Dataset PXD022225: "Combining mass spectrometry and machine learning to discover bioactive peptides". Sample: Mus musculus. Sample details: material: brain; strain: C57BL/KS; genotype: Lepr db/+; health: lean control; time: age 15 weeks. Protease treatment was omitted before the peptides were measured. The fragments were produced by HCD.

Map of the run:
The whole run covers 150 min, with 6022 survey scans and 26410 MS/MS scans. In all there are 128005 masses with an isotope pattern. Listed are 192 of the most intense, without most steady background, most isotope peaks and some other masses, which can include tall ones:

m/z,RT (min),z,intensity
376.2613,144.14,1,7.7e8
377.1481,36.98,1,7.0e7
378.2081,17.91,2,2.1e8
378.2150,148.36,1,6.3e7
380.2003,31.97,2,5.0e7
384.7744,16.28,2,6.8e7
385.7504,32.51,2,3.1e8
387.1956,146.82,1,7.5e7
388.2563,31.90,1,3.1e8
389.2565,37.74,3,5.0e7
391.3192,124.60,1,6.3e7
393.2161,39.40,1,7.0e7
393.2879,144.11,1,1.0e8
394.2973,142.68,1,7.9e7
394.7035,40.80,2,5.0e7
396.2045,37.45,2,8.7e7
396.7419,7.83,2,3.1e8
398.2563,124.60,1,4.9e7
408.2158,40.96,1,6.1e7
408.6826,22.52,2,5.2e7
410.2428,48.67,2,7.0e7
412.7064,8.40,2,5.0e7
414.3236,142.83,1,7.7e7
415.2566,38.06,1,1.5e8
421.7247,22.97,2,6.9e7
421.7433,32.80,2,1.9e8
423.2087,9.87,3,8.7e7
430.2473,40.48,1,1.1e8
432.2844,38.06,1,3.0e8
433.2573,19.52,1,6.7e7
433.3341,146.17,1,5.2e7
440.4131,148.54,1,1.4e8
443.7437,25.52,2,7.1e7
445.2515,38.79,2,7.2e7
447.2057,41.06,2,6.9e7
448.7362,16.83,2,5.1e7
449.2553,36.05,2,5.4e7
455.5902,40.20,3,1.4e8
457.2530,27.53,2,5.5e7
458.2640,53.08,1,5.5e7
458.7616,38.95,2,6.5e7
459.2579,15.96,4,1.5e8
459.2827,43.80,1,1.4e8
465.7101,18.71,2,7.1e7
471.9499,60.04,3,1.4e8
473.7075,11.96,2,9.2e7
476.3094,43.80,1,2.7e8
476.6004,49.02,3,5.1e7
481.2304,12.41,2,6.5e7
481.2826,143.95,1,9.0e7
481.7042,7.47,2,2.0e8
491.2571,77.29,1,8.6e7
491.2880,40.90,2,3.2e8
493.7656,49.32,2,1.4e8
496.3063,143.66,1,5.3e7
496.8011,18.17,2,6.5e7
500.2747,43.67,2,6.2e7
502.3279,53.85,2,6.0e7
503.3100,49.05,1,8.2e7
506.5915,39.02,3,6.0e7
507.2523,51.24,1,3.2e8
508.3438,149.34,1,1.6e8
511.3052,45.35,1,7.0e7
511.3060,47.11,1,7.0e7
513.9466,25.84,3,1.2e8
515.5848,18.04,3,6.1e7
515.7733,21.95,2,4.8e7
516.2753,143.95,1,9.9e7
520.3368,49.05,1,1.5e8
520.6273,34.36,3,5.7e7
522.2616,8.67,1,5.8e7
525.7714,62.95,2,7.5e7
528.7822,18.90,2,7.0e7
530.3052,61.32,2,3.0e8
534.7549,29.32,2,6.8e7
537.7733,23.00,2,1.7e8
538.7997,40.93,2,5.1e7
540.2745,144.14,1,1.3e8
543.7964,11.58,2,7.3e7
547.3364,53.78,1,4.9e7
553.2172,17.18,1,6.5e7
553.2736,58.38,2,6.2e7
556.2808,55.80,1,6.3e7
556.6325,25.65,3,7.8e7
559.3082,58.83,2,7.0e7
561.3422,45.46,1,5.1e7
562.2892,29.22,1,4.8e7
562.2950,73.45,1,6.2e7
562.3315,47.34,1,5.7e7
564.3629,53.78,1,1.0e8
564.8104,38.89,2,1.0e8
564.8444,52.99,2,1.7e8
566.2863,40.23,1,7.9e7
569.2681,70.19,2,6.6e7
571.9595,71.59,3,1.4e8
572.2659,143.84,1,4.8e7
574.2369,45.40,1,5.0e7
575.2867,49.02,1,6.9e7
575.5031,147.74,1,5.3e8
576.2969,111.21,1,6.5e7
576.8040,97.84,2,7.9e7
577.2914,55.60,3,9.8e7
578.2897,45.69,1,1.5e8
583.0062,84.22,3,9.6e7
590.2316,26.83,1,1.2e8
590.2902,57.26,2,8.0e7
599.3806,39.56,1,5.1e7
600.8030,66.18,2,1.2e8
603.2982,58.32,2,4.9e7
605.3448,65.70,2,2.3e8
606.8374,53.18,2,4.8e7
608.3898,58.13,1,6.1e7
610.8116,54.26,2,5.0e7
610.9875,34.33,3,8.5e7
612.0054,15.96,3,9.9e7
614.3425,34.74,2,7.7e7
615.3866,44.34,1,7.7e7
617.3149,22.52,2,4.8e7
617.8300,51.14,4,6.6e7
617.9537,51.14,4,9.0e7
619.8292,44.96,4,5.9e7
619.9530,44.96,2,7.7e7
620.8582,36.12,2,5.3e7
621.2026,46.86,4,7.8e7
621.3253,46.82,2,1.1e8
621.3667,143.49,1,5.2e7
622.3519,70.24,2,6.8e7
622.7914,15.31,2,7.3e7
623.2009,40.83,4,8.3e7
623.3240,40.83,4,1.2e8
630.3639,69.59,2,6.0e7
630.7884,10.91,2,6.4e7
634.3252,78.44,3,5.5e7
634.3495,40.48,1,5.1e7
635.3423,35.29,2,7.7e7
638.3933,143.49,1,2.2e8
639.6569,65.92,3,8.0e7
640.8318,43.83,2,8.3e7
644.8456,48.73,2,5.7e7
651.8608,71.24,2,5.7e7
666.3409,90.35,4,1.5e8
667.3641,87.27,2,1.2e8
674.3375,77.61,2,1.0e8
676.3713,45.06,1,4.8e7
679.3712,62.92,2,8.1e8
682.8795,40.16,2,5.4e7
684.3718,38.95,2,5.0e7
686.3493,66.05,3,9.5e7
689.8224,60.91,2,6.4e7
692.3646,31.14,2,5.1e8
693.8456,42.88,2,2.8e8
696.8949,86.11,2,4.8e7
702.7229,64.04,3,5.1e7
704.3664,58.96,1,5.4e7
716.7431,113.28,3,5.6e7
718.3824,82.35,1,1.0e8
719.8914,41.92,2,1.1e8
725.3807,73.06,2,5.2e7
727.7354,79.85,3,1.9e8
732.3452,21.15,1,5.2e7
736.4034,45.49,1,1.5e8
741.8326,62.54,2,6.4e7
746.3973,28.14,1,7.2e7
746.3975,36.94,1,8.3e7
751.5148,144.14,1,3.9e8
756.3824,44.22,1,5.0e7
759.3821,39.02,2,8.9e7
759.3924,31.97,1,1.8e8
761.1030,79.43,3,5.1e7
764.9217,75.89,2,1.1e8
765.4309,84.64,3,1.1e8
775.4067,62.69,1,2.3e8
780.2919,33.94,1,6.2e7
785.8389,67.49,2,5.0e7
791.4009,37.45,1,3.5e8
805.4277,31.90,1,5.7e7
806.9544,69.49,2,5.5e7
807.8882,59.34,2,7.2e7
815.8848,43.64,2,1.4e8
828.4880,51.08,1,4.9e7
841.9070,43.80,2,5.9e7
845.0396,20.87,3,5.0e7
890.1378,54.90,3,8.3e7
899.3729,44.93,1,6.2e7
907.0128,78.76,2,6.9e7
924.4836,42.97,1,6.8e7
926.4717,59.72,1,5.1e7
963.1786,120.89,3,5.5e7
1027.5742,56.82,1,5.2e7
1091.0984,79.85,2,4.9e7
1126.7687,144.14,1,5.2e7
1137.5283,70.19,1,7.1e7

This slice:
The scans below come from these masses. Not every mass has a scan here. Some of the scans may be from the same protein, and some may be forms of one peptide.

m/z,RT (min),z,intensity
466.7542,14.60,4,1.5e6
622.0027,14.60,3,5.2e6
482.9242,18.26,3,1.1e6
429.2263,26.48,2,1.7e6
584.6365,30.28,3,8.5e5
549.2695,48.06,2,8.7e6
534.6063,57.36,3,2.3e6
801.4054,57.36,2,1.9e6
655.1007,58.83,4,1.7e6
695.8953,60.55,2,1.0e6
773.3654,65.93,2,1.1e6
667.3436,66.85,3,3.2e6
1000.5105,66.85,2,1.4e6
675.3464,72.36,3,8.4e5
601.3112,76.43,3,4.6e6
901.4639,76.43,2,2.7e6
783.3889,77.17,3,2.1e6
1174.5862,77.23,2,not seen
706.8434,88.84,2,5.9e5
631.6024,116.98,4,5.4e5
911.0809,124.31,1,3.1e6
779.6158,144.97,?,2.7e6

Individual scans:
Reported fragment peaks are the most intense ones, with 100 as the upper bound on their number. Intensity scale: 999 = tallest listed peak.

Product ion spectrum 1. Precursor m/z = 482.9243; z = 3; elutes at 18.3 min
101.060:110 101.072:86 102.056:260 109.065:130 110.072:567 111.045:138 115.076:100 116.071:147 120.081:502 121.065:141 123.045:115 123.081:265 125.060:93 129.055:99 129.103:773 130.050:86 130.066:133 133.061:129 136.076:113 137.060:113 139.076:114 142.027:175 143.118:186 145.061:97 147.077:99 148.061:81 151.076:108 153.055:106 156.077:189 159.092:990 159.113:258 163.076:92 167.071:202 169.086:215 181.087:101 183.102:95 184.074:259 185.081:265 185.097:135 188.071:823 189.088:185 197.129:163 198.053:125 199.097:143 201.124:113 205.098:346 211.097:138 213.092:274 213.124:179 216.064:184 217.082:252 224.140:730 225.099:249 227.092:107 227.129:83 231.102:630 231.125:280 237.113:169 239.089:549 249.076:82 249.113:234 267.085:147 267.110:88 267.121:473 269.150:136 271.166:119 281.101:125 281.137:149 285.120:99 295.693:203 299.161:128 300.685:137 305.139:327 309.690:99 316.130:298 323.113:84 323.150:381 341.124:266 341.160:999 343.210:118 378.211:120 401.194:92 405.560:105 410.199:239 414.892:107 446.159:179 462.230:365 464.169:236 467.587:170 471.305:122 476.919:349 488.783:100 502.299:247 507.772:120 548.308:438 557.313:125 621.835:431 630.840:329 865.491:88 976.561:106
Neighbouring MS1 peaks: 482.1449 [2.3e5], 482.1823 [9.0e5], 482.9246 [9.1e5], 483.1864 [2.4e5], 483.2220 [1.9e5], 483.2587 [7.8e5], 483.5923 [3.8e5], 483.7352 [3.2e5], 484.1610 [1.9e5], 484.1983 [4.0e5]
Annotation:
y1 +W	205.098
b3 +SVR	343.210
b4 +K	471.305
b5^2 +F	309.690
b8 +TEK	976.561
b8^2	488.783
b9^2 +H	557.313
b10^2 +E	621.835
y2-H2O	316.130
b5-H2O^2	300.685
b9-H2O^2	548.308
a2	159.113
prec-H2O^3	476.919
immonium E	102.056
immonium H	110.072
immonium F	120.081
immonium W	159.092
Assignment: SVRKFTEKHEW [very high, 99%]
From: Glycine cleavage system H protein, mitochondrial (Gcsh, Q91WK5)

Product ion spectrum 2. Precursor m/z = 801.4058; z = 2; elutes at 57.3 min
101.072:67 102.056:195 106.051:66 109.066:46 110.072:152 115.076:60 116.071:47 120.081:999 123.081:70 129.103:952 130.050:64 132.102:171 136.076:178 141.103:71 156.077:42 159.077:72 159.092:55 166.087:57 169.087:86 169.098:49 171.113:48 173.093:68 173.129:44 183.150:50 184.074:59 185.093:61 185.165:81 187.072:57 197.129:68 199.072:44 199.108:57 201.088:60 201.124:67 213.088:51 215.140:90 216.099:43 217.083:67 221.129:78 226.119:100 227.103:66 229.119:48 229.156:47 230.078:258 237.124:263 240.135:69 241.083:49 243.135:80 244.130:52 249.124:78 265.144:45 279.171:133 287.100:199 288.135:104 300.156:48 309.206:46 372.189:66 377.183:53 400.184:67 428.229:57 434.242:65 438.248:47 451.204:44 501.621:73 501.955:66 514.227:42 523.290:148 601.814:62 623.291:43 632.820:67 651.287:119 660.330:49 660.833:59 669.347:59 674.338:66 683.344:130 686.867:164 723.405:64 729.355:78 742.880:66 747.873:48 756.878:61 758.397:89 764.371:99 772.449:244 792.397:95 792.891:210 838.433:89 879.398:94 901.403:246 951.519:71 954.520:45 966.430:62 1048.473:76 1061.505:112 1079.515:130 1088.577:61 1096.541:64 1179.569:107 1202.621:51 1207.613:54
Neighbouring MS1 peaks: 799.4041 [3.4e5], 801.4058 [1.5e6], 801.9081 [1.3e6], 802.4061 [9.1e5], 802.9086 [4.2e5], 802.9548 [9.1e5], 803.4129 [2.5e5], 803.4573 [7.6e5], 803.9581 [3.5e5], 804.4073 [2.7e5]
Annotation:
y2 +FA	237.124
y5 +KGT	523.290
y7 +SL	723.405
y8 +D	838.433
y9 +L	951.519
y10 +H	1088.577
y11 +N	1202.621
y11^2	601.814
y13^2 +GL	686.867
b2 +ND	230.078
b3 +G	287.100
b4 +L	400.184
b5 +N	514.227
b6 +H	651.287
b7 +L	764.371
b8 +D	879.398
b9 +S	966.430
b10 +L	1079.515
b11 +K	1207.613
b12^2 +G	632.820
b13^2 +T	683.344
b14^2 +F	756.878
y4-H2O	377.183
b10-H2O	1061.505
b13-H2O^2	674.338
b14-H2O^2	747.873
a4	372.189
a6	623.291
prec-H2O^2	792.397
prec-NH3^2	792.891
internal GT	159.077
internal GL	171.113
internal SL-CO	173.129
internal SL	201.124
internal TF-CO	221.129
internal LD	229.119
internal TF	249.124
internal KGTF	434.242
immonium H	110.072
immonium F	120.081
Assignment: NDGLNHLDSLKGTFA [very high, 99%]
From: Hemoglobin subunit beta-1 (Hbb-b1, P02088) (or a close relative)

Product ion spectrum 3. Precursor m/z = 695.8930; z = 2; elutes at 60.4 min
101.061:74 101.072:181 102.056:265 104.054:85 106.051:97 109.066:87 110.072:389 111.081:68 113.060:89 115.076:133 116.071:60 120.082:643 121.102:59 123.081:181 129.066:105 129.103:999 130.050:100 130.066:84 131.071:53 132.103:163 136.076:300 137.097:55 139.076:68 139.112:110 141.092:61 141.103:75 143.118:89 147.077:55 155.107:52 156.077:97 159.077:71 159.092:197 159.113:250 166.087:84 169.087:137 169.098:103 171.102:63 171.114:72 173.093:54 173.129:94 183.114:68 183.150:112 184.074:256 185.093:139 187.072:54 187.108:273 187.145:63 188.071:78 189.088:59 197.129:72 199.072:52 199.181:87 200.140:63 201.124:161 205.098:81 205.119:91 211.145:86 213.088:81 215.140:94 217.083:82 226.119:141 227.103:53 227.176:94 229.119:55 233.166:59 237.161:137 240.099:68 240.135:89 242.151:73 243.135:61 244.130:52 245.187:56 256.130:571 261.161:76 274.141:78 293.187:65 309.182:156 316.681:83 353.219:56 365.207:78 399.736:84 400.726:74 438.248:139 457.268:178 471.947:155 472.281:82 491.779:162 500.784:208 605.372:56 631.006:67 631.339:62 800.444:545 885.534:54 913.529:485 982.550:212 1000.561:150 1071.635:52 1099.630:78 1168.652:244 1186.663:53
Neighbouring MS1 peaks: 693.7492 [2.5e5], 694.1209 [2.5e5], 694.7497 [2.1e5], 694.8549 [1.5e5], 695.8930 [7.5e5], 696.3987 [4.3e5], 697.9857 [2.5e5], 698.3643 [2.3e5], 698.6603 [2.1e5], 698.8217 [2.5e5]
Annotation:
y1 +S	106.051
y2 +V	205.119
b2 +(ac)-AA	185.093
b4 +PR	438.248
b7^2 +PPP	365.207
b8 +A	800.444
b8^2	400.726
b9 +I	913.529
b9^2	457.268
b10 +S	1000.561
b10^2	500.784
b11 +V	1099.630
b12 +S	1186.663
y2-H2O	187.108
y3-H2O	274.141
b10-H2O	982.550
b10-H2O^2	491.779
b12-H2O	1168.652
a9	885.534
a11	1071.635
Assignment: (ac)-AAPRPPPAISVSVS [very high, 99%]
From: Zyxin (Zyx, Q62523)

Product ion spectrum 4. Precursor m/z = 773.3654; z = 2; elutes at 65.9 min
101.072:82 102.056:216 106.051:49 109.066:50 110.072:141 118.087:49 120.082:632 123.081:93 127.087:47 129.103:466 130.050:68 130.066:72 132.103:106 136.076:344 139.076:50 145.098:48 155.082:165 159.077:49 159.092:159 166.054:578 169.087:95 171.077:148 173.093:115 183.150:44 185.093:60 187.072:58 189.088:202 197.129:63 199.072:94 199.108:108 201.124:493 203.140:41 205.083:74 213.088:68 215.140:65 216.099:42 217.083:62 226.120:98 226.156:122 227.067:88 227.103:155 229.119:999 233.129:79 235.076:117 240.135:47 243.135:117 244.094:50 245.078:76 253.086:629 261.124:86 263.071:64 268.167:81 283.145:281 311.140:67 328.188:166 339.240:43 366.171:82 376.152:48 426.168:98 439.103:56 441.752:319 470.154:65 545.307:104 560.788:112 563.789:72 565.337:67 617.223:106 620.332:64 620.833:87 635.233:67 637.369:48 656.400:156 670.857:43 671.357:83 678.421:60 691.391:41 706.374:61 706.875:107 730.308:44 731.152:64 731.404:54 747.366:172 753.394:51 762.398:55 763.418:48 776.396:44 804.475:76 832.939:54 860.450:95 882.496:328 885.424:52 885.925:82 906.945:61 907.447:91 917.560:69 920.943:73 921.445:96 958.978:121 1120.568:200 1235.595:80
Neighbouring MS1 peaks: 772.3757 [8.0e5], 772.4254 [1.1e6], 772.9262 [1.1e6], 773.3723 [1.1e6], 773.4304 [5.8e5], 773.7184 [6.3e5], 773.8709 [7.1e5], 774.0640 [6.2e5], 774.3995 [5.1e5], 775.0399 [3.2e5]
Annotation:
y5	545.307
y7 +SD	747.366
y8 +L	860.450
y10 +PY	1120.568
y10^2	560.788
y11 +D	1235.595
b2 +FY	311.140
b3 +D	426.168
a2	283.145
immonium E	102.056
immonium F	120.082
immonium Y	136.076
Assignment: FYDPYLSDGIERA [moderate, 75%]
From: C-terminal-binding protein 1 (Ctbp1, O88712), if the peptide is right

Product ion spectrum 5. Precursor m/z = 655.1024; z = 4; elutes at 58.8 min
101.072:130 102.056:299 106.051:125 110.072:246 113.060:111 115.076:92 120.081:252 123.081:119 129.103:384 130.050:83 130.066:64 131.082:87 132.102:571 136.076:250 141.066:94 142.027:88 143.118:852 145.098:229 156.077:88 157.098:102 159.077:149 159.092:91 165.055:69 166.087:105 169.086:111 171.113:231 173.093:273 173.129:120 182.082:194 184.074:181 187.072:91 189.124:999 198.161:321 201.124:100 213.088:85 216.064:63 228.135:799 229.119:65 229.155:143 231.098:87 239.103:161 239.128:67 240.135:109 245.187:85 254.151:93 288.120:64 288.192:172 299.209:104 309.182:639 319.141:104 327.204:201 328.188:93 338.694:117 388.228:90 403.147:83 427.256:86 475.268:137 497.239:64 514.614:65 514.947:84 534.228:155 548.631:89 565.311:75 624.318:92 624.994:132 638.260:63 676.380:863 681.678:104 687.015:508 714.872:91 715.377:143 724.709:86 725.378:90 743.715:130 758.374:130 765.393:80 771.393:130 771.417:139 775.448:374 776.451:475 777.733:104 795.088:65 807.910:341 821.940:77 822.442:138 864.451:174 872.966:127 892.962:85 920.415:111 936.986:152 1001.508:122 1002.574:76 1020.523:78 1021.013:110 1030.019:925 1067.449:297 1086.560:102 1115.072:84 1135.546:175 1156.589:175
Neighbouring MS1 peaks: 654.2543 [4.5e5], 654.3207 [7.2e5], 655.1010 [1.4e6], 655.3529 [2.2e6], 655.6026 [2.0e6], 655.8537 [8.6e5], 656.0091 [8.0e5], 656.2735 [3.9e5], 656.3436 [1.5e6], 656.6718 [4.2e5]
Annotation:
y1 +I	132.102
y2 +G	189.124
y3 +V	288.192
b11^2	714.872
b12^2 +I	771.417
b12^3	514.614
b13^2 +T	821.940
b15^2 +TE	936.986
b15^3	624.994
b16^2 +E	1001.508
b17^2 +G	1030.019
b17^3	687.015
b18^2 +I	1086.560
b18^3	724.709
b19^2 +G	1115.072
b19^3	743.715
y2-H2O	171.113
b17-H2O^2	1021.013
b20-H2O^2	1156.589
internal GIG	228.135
immonium E	102.056
immonium H	110.072
immonium F	120.081
immonium W	159.092
b12^3 iso1	514.947
b11^2 iso1	715.377
b13^2 iso1	822.442
Assignment: SVRKFTEKHEWITTEEGIGTVGI [very high, 99%]
From: Glycine cleavage system H protein, mitochondrial (Gcsh, Q91WK5)
Further peaks fit a co-eluting peptide: TADDEPLGRVSF/2 at m/z 653.82, with y1 166.087, b2 173.093, b3 288.120, b4 403.147, y5 565.311, y7 775.448

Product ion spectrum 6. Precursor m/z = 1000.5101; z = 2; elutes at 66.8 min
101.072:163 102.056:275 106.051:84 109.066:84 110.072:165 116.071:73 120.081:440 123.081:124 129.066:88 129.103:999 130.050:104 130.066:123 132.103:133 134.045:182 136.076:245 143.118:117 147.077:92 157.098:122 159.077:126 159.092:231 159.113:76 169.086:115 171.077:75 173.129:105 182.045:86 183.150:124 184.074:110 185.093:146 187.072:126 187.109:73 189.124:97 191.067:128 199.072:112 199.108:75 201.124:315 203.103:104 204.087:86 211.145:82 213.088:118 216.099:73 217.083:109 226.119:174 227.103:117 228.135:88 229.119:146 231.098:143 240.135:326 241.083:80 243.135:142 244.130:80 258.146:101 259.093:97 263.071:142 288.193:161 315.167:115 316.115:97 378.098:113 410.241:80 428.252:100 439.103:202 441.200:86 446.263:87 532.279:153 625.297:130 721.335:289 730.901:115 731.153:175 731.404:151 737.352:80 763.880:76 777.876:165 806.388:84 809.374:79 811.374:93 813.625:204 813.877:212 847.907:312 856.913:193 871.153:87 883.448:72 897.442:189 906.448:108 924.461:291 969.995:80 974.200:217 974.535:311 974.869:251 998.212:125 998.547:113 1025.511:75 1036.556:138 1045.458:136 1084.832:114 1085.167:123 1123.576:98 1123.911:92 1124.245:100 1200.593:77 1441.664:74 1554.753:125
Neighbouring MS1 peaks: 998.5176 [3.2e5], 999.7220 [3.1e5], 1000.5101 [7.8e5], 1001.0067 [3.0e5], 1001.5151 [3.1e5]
Against scan 5, the neutral mass is about 617.37 Da lighter. Recurring here: that scan's y1, y2 and y3. Moved by the same mass, divided by the ion's charge: scan 5's b17^2 to 721.335 (b12^2 here), b18^2 to 777.876 (b13^2 here), b19^2 to 806.388 (b14^2 here).
Annotation:
y1 +I	132.103
y2 +G	189.124
y3 +V	288.193
y5 +GT	446.263
b2 +TE	231.098
b5 +KHE	625.297
b6 +W	811.374
b7 +I	924.461
b8 +T	1025.511
b12	1441.664
b12^2	721.335
b13 +I	1554.753
b13^2	777.876
b14^2 +G	806.388
b15^2 +T	856.913
b16^2 +V	906.448
y5-H2O	428.252
b2-H2O	213.088
b15-H2O^2	847.907
b16-H2O^2	897.442
a2	203.103
internal GIG	228.135
internal GTV-H2O	240.135
internal GTV	258.146
internal GTVG	315.167
internal EEG	316.115
immonium E	102.056
immonium H	110.072
immonium W	159.092
Assignment: TEKHEWITTEEGIGTVGI [very high, 99%]
From: Glycine cleavage system H protein, mitochondrial (Gcsh, Q91WK5)

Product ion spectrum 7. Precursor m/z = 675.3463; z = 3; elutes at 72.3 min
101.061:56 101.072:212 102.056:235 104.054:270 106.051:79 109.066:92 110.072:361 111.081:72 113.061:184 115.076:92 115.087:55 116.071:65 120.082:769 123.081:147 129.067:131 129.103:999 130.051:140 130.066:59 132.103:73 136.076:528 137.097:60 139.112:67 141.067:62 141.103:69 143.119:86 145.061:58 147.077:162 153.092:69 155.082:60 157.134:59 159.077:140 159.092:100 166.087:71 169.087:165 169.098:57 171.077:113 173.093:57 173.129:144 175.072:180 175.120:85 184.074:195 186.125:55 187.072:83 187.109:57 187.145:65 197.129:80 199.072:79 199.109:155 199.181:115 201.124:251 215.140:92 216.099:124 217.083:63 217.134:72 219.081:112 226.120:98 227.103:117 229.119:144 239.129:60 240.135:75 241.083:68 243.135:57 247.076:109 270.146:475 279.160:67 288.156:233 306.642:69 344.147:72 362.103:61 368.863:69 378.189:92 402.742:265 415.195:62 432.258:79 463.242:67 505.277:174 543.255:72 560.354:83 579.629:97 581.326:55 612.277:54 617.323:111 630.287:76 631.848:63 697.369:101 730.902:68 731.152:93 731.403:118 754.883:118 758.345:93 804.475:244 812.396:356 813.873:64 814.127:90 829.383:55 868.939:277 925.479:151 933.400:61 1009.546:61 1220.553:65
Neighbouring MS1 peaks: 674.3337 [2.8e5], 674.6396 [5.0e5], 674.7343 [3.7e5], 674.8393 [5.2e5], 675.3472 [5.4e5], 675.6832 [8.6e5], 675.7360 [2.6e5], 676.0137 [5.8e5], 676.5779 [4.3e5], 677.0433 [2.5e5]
Annotation:
y1 +S	106.051
y4 +ARV	432.258
y5 +K	560.354
y7 +PF	804.475
y7^2	402.742
y10^2 +KND	581.326
y11^2 +T	631.848
y12^2 +M	697.369
y13^2 +D	754.883
y14^2 +D	812.396
y15^2 +L	868.939
y15^3	579.629
y16^2 +L	925.479
y16^3	617.323
b2 +SS	175.072
b3 +L	288.156
b11	1220.553
y2-H2O	187.109
b3-H2O	270.146
a2	147.077
internal LDD	344.147
internal DDM	362.103
immonium M	104.054
immonium F	120.082
Assignment: SSLLDDMTKNDPFKARVS [very high, 99%]
From: Zyxin (Zyx, Q62523)

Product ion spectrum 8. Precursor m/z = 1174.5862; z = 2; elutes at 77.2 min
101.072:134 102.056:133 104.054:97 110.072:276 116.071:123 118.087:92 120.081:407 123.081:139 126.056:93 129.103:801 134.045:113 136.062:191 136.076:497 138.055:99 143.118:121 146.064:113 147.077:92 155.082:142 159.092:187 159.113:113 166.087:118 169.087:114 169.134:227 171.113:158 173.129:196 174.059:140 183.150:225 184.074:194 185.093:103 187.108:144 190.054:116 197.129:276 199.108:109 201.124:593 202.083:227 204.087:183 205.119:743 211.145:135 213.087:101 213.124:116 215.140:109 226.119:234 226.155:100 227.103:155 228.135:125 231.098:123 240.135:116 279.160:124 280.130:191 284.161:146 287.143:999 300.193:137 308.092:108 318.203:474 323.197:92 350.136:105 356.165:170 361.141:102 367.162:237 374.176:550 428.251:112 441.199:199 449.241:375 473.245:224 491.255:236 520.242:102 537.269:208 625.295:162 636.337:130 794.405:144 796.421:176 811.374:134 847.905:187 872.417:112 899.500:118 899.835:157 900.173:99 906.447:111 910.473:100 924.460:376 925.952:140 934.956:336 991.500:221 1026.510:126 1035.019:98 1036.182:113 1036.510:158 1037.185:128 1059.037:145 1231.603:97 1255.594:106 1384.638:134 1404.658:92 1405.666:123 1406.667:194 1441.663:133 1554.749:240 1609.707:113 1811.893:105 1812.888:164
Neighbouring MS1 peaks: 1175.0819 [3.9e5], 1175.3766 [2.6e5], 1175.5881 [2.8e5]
Compared with scan 6, the neutral mass is about 348.15 Da heavier. Recurring here: scan 6's b2, b5, b6, b7, b12, b13 and b16^2. Shifted by that mass: that scan's y2 to 537.269 (y5 here), y3 to 636.337 (y6 here), y5 to 794.405 (y8 here).
Annotation:
y1 +F	166.087
y2 +N	280.130
y3 +S	367.162
y5 +GI	537.269
y6 +V	636.337
y8 +GT	794.405
b2 +TE	231.098
b5 +KHE	625.295
b6 +W	811.374
b7 +I	924.460
b10 +TTE	1255.594
b11 +E	1384.638
b12 +G	1441.663
b13 +I	1554.749
b16 +GTV	1811.893
b16^2	906.447
b17^2 +G	934.956
b18^2 +I	991.500
b19^2 +S	1035.019
y3-NH3	350.136
y5-NH3	520.242
b2-H2O	213.087
b15-H2O^2	847.905
b17-H2O^2	925.952
b19-NH3^2	1026.510
internal GIG	228.135
immonium E	102.056
immonium H	110.072
immonium F	120.081
immonium W	159.092
b16 iso1	1812.888
Assignment: TEKHEWITTEEGIGTVGISNF [very high, 99%]
From: Glycine cleavage system H protein, mitochondrial (Gcsh, Q91WK5)

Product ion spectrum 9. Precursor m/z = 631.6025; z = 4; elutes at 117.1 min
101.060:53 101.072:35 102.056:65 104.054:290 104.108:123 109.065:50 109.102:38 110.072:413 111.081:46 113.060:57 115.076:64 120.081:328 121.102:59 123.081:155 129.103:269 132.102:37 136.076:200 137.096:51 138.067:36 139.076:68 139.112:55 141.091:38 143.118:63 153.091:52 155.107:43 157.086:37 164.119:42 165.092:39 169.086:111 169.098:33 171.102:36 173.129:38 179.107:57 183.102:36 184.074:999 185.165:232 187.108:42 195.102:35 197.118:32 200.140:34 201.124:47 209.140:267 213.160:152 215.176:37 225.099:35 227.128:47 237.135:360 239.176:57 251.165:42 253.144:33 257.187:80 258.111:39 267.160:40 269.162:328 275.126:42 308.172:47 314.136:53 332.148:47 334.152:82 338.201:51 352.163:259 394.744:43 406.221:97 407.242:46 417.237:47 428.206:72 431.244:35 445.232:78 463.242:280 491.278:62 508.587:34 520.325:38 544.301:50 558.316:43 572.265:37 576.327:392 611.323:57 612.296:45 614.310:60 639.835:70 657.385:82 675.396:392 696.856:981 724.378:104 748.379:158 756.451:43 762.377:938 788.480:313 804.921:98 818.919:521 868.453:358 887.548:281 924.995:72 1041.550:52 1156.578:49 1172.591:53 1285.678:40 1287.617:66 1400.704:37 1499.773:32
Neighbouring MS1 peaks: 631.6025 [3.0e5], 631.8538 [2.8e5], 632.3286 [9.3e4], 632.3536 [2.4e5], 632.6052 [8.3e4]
Annotation:
y1 +L	132.102
y2 +H	269.162
y3 +H	406.221
y3^3	136.076
y4 +G	463.242
y5 +L	576.327
y6 +V	675.396
y6^2	338.201
y7 +I	788.480
y7^2	394.744
y8 +V	887.548
b2 +HV	237.135
b3 +D	352.163
b10^2	611.323
b11^2 +G	639.835
b12^2 +N	696.856
b13^2 +M	762.377
b13^3	508.587
b14^2 +I	818.919
b15^2 +V	868.453
b16^2 +I	924.995
y4-H2O	445.232
y14-NH3^2	756.451
b3-H2O	334.152
a2	209.140
internal IV-CO	185.165
internal IV	213.160
internal HH	275.126
internal LGH	308.172
internal GHH	332.148
internal VLGH	407.242
immonium E	102.056
immonium M	104.054
immonium H	110.072
immonium F	120.081
Assignment: HVDPENFRLLGNMIVIVLGHHL [very high, 99%]
From: Hemoglobin subunit beta-1 (Hbb-b1, P02088) (or a close relative)

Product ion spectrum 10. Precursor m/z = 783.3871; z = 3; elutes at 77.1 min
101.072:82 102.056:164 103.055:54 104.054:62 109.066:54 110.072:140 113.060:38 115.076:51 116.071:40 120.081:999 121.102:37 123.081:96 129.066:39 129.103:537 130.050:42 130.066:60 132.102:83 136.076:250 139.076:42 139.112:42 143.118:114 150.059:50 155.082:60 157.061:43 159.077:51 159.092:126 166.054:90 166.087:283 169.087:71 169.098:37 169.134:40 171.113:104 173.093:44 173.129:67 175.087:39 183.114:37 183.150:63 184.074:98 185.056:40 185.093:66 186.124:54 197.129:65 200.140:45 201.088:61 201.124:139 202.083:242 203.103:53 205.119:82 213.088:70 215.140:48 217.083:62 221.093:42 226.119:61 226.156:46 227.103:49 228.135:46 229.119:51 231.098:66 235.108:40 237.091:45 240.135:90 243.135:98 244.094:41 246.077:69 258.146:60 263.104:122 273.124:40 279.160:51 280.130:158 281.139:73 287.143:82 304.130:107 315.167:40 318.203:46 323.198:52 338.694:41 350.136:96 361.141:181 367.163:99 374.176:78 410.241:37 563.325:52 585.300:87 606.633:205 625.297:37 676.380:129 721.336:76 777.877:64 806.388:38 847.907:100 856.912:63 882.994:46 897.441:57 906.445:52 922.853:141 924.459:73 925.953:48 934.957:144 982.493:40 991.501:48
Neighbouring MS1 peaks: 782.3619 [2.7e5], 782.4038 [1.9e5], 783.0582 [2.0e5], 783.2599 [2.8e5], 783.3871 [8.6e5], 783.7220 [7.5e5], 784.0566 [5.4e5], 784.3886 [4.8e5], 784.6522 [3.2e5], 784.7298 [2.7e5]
The same neutral mass as scan 8, in a different charge state and at about the same time. Recurring here: that scan's b5, b7, b16^2, b17^2, b18^2, y1, y2 and y3.
Annotation:
y1 +F	166.087
y2 +N	280.130
y3 +S	367.163
b2 +TE	231.098
b5 +KHE	625.297
b7 +WI	924.459
b12^2	721.336
b13^2 +I	777.877
b14^2 +G	806.388
b15^2 +T	856.912
b16^2 +V	906.445
b17^2 +G	934.957
b18^2 +I	991.501
y2-NH3	263.104
y3-NH3	350.136
b2-H2O	213.088
b15-H2O^2	847.907
b16-H2O^2	897.441
b17-H2O^2	925.953
b18-H2O^2	982.493
a2	203.103
internal GIG	228.135
internal GTV-H2O	240.135
internal GTV	258.146
internal ISN	315.167
immonium E	102.056
immonium H	110.072
immonium F	120.081
immonium W	159.092
Assignment: TEKHEWITTEEGIGTVGISNF [very high, 99%]
From: Glycine cleavage system H protein, mitochondrial (Gcsh, Q91WK5)

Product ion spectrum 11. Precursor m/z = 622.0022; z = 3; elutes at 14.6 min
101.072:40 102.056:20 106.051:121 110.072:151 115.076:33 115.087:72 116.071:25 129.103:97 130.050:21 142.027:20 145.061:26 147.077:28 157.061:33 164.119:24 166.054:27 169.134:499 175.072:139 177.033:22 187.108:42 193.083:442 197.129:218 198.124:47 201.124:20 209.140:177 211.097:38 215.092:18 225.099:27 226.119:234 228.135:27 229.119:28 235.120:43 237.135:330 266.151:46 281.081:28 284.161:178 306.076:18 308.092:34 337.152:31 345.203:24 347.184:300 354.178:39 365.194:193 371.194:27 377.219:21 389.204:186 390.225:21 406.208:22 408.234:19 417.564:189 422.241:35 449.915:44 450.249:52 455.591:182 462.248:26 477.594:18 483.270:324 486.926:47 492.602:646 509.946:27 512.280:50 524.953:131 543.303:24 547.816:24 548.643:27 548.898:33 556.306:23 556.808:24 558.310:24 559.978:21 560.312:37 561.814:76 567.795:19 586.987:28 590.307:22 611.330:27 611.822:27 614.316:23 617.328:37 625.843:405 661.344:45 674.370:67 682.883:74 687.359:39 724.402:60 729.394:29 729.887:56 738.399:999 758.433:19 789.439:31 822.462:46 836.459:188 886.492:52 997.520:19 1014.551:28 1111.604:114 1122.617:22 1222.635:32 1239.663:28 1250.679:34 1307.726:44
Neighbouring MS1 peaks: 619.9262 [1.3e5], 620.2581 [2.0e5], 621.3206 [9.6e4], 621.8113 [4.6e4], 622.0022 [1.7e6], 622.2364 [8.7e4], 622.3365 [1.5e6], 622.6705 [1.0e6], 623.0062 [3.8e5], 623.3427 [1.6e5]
Annotation:
y1 +S	106.051
y2 +S	193.083
y4 +PV	389.204
y6 +PQ	614.316
b2 +HV	237.135
b3 +Q	365.194
b4 +P	462.248
b5 +Q	590.307
b6 +A	661.344
b7 +K	789.439
b8 +P	886.492
b9^2 +H	512.280
b10 +V	1122.617
b10^2	561.814
b11 +Q	1250.679
b11^2	625.843
b12^2 +P	674.370
b13^2 +Q	738.399
b15^2 +PV	836.459
y2-H2O	175.072
y4-H2O	371.194
b3-H2O	347.184
b11-NH3^2	617.328
b13-H2O^2	729.394
b13-NH3^2	729.887
a2	209.140
internal PV-CO	169.134
internal VS	187.108
internal PV	197.129
internal QP-CO	198.124
internal QP	226.119
internal VQ	228.135
internal PH	235.120
internal PVS-H2O	266.151
internal PVS	284.161
internal QPQ	354.178
internal PQPV	422.241
internal PHVQPQ	687.359
immonium Q	101.072
immonium H	110.072
Assignment: HVQPQAKPHVQPQPVSS [very high, 99%]
From: Zyxin (Zyx, Q62523)

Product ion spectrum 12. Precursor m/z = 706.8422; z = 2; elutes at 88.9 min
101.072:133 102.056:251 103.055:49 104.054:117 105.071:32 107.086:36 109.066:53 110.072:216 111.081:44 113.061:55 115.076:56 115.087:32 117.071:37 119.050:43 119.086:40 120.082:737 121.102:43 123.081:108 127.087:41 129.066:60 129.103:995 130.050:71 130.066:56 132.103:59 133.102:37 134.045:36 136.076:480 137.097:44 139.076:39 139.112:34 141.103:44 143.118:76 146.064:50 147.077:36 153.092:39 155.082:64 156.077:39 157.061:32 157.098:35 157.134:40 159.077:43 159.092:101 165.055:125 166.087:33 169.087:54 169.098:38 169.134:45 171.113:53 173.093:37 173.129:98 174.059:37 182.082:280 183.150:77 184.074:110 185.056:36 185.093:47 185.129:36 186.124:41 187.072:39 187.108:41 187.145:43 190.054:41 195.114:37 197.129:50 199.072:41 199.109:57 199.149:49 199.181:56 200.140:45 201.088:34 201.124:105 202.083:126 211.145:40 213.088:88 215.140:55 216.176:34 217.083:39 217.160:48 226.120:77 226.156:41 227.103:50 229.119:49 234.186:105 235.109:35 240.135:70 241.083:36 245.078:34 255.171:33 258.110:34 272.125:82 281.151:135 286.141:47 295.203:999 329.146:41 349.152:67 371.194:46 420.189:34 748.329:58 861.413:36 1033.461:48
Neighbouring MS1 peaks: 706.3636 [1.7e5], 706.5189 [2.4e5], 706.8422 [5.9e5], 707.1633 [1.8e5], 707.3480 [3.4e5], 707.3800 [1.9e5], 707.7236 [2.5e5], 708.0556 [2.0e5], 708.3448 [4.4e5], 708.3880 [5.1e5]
Annotation:
y1 +Y	182.082
y2 +V	281.151
b2 +SN	202.083
b3 +F	349.152
b4 +A	420.189
b7 +QEA	748.329
b8 +L	861.413
b10 +GD	1033.461
b2-H2O	184.074
b2-NH3	185.056
internal GDV	272.125
internal LGD	286.141
internal AQE	329.146
internal EALG	371.194
immonium Q	101.072
immonium E	102.056
immonium F	120.082
immonium Y	136.076
Assignment: SNFAQEALGDVVY [very high, 99%]
From: Glycine cleavage system H protein, mitochondrial (Gcsh, Q91WK5)

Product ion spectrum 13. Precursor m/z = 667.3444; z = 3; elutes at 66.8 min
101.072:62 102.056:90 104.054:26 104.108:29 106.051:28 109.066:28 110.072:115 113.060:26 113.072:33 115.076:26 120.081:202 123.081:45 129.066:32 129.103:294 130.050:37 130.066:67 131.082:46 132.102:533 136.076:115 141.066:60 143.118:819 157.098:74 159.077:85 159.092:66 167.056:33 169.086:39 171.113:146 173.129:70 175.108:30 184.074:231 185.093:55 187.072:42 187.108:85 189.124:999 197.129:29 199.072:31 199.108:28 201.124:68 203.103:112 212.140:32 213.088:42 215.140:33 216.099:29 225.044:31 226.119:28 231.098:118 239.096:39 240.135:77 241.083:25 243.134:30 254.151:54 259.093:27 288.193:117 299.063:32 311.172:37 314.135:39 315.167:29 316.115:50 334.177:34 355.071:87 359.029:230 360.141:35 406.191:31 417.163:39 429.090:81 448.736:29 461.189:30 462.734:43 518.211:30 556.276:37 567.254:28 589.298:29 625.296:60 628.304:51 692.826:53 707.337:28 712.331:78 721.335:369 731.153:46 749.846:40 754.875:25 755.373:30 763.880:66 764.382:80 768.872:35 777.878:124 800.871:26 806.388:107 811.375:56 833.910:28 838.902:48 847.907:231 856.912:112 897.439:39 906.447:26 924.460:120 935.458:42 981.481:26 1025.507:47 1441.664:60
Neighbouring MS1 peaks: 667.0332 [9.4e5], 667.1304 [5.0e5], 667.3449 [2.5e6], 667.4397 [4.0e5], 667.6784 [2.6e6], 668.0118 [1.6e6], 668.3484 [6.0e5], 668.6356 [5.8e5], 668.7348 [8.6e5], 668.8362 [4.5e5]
The same neutral mass as scan 6, in a different charge state and at about the same time. Recurring here: that scan's b12^2, b13^2, b14^2, b15^2, b16^2, y1, y2 and y3.
Annotation:
y1 +I	132.102
y2 +G	189.124
y3 +V	288.193
b2 +TE	231.098
b5 +KHE	625.296
b6 +W	811.375
b6^2	406.191
b7 +I	924.460
b7^2	462.734
b8 +T	1025.507
b10^2 +TE	628.304
b11^2 +E	692.826
b12 +G	1441.664
b12^2	721.335
b13^2 +I	777.878
b14^2 +G	806.388
b15^2 +T	856.912
b16^2 +V	906.447
y2-H2O	171.113
b2-H2O	213.088
b12-H2O^2	712.331
b13-H2O^2	768.872
b15-H2O^2	847.907
b16-H2O^2	897.439
a2	203.103
internal VG-CO	129.103
internal GT-CO	131.082
internal GT-H2O	141.066
internal VG	157.098
internal GT	159.077
internal TV-CO	173.129
internal EG	187.072
internal IT-H2O	197.129
internal TV	201.124
internal IT	215.140
internal EE-H2O	241.083
internal EE	259.093
internal GTVG	315.167
internal EEG	316.115
internal TEE	360.141
internal TEEG	417.163
internal TTEE	461.189
immonium E	102.056
immonium H	110.072
immonium W	159.092
Assignment: TEKHEWITTEEGIGTVGI [very high, 99%]
From: Glycine cleavage system H protein, mitochondrial (Gcsh, Q91WK5)

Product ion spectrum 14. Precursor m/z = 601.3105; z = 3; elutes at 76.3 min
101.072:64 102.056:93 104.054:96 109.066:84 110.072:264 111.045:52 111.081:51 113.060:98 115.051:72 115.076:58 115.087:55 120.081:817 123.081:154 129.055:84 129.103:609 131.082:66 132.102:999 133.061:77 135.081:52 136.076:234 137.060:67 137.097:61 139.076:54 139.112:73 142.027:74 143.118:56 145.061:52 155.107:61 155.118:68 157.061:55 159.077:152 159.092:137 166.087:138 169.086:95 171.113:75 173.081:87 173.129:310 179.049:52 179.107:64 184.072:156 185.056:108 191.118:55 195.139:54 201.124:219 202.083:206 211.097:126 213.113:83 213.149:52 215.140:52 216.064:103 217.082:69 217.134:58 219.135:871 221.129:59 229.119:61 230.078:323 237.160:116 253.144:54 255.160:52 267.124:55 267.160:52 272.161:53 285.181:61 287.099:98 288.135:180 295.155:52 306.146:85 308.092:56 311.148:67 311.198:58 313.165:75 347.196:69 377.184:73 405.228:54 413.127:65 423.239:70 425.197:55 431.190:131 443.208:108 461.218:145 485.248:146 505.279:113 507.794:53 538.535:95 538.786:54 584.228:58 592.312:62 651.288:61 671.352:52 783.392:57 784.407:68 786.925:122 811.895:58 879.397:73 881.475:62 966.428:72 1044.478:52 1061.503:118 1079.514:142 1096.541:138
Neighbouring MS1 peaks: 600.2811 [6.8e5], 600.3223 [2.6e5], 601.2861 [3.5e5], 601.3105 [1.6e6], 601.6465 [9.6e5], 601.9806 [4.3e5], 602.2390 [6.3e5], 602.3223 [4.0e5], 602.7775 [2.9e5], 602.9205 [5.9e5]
Compared with scan 2, the neutral mass is about 200.11 Da heavier. The peaks in common include that scan's b2, b3, b6, b8, b9 and b10. Shifted by that mass, divided by the ion's charge: scan 2's y13^2 to 786.925 (y15^2 here).
Annotation:
y1 +L	132.102
y2 +S	219.135
y15^2	786.925
b2 +ND	230.078
b3 +G	287.099
b6 +LNH	651.288
b8 +LD	879.397
b9 +S	966.428
b10 +L	1079.514
y2-H2O	201.124
y3-H2O	272.161
b10-H2O	1061.503
b15-H2O^2	783.392
a2	202.083
internal GTF-H2O	288.135
internal GTF	306.146
internal GTFA	377.184
immonium H	110.072
immonium F	120.081
Assignment: NDGLNHLDSLKGTFASL [very high, 99%]
From: Hemoglobin subunit beta-1 (Hbb-b1, P02088) (or a close relative)

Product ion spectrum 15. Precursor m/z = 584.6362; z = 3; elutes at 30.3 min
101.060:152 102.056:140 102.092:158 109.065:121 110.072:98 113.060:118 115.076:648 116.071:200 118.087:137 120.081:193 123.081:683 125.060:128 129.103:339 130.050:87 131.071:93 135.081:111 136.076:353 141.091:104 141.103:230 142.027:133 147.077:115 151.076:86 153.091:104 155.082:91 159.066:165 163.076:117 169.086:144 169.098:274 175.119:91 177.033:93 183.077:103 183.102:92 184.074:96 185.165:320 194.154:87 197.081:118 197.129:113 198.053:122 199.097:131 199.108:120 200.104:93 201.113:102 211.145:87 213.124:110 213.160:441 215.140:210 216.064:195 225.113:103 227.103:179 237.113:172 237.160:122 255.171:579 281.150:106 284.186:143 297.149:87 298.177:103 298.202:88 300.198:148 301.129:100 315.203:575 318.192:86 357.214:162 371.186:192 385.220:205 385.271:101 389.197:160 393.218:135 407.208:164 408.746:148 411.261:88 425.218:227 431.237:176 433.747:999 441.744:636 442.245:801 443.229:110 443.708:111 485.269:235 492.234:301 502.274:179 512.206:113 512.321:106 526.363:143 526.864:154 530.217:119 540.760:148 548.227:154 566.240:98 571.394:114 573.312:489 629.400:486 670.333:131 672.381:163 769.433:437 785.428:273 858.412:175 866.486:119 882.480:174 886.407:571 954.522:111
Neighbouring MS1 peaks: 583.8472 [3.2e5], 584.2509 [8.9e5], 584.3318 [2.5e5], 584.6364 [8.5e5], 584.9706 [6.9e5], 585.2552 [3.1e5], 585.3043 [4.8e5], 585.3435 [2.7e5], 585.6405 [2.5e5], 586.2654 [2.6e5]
Annotation:
y1 +R	175.119
y4 +GAQ	431.237
y5 +A	502.274
y6 +A	573.312
y7 +V	672.381
y8 +P	769.433
y8^2	385.220
y9 +P	866.486
y9^2	433.747
b6	670.333
b8 +SE	886.407
b8^2	443.708
b9^2 +P	492.234
b10^2 +P	540.760
a8	858.412
internal AAG	200.104
immonium E	102.056
immonium F	120.081
Assignment: PFRPGDSEPPVAAGAQR [very high, 99%]
From: Zyxin (Zyx, Q62523)

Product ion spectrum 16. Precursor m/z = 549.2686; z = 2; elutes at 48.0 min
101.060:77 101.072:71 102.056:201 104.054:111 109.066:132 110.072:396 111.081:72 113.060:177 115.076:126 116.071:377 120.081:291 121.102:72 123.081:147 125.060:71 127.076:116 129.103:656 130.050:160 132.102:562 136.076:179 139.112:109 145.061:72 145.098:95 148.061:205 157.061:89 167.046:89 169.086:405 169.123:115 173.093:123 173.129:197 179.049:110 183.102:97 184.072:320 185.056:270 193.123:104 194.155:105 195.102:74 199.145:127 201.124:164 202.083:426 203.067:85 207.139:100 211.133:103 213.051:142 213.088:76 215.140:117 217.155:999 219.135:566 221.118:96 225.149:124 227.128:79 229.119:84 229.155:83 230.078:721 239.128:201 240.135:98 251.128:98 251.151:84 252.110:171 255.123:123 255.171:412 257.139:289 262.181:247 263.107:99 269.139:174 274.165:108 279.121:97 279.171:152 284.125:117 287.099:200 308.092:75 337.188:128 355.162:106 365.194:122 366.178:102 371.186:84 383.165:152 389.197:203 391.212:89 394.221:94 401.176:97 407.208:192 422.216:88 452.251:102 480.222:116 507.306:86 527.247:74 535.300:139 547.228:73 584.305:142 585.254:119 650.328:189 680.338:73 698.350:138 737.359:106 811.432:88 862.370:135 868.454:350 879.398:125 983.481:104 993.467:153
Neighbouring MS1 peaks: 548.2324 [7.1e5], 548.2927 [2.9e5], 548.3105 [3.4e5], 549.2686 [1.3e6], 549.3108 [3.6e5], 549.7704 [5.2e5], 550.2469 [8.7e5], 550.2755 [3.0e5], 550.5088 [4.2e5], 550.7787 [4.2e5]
Compared with scan 2, the neutral mass is about 504.27 Da lighter. Recurring here: that scan's b2, b3 and b8. Moved by the same mass: that scan's y7 to 219.135 (y2 here), y10 to 584.305 (y5 here), y11 to 698.350 (y6 here).
Annotation:
y1 +L	132.102
y2 +S	219.135
y5 +HLD	584.305
y6 +N	698.350
y7 +L	811.432
y8 +G	868.454
y9 +D	983.481
b2 +ND	230.078
b3 +G	287.099
b8	879.398
y2-H2O	201.124
y6-H2O	680.338
b2-NH3	213.051
b8-NH3	862.370
a2	202.083
internal LNH	365.194
internal HLD	366.178
internal GLNH	422.216
internal NHLD	480.222
immonium H	110.072
Assignment: NDGLNHLDSL [very high, 99%]
From: Hemoglobin subunit beta-1 (Hbb-b1, P02088) (or a close relative)

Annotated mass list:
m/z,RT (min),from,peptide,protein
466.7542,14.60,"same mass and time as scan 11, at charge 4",HVQPQAKPHVQPQPVSS,Zyx
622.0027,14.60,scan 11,HVQPQAKPHVQPQPVSS,Zyx
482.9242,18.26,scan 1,SVRKFTEKHEW,Gcsh
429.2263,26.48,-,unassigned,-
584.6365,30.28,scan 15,PFRPGDSEPPVAAGAQR,Zyx
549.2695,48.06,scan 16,NDGLNHLDSL,Hbb-b1 (or a close relative)
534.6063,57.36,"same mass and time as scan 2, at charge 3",NDGLNHLDSLKGTFA,Hbb-b1 (or a close relative)
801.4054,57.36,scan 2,NDGLNHLDSLKGTFA,Hbb-b1 (or a close relative)
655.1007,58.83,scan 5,SVRKFTEKHEWITTEEGIGTVGI,Gcsh
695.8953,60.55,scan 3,(ac)-AAPRPPPAISVSVS,Zyx
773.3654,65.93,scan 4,FYDPYLSDGIERA (uncertain),"Ctbp1, if the peptide is right"
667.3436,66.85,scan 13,TEKHEWITTEEGIGTVGI,Gcsh
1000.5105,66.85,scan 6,TEKHEWITTEEGIGTVGI,Gcsh
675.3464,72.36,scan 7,SSLLDDMTKNDPFKARVS,Zyx
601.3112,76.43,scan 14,NDGLNHLDSLKGTFASL,Hbb-b1 (or a close relative)
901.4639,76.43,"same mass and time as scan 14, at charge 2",NDGLNHLDSLKGTFASL,Hbb-b1 (or a close relative)
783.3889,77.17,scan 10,TEKHEWITTEEGIGTVGISNF,Gcsh
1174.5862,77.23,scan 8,TEKHEWITTEEGIGTVGISNF,Gcsh
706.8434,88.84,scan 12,SNFAQEALGDVVY,Gcsh
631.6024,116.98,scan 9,HVDPENFRLLGNMIVIVLGHHL,Hbb-b1 (or a close relative)
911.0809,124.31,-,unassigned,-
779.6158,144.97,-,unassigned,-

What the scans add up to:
- Scans 1, 5, 6, 8, 10, 12 and 13: 5 peptides of Glycine cleavage system H protein, mitochondrial (Gcsh, Q91WK5). These scans cover residues 46-81 of its 170 residues.
- Scans 2, 9, 14 and 16: 4 peptides of Hemoglobin subunit beta-1 (Hbb-b1, P02088). These scans cover residues 73-89 and 98-119 of its 147 residues.
- Scans 3, 7, 11 and 15: 4 peptides of Zyxin (Zyx, Q62523). These scans cover residues 2-15, 38-54, 153-170 and 222-238 of its 564 residues.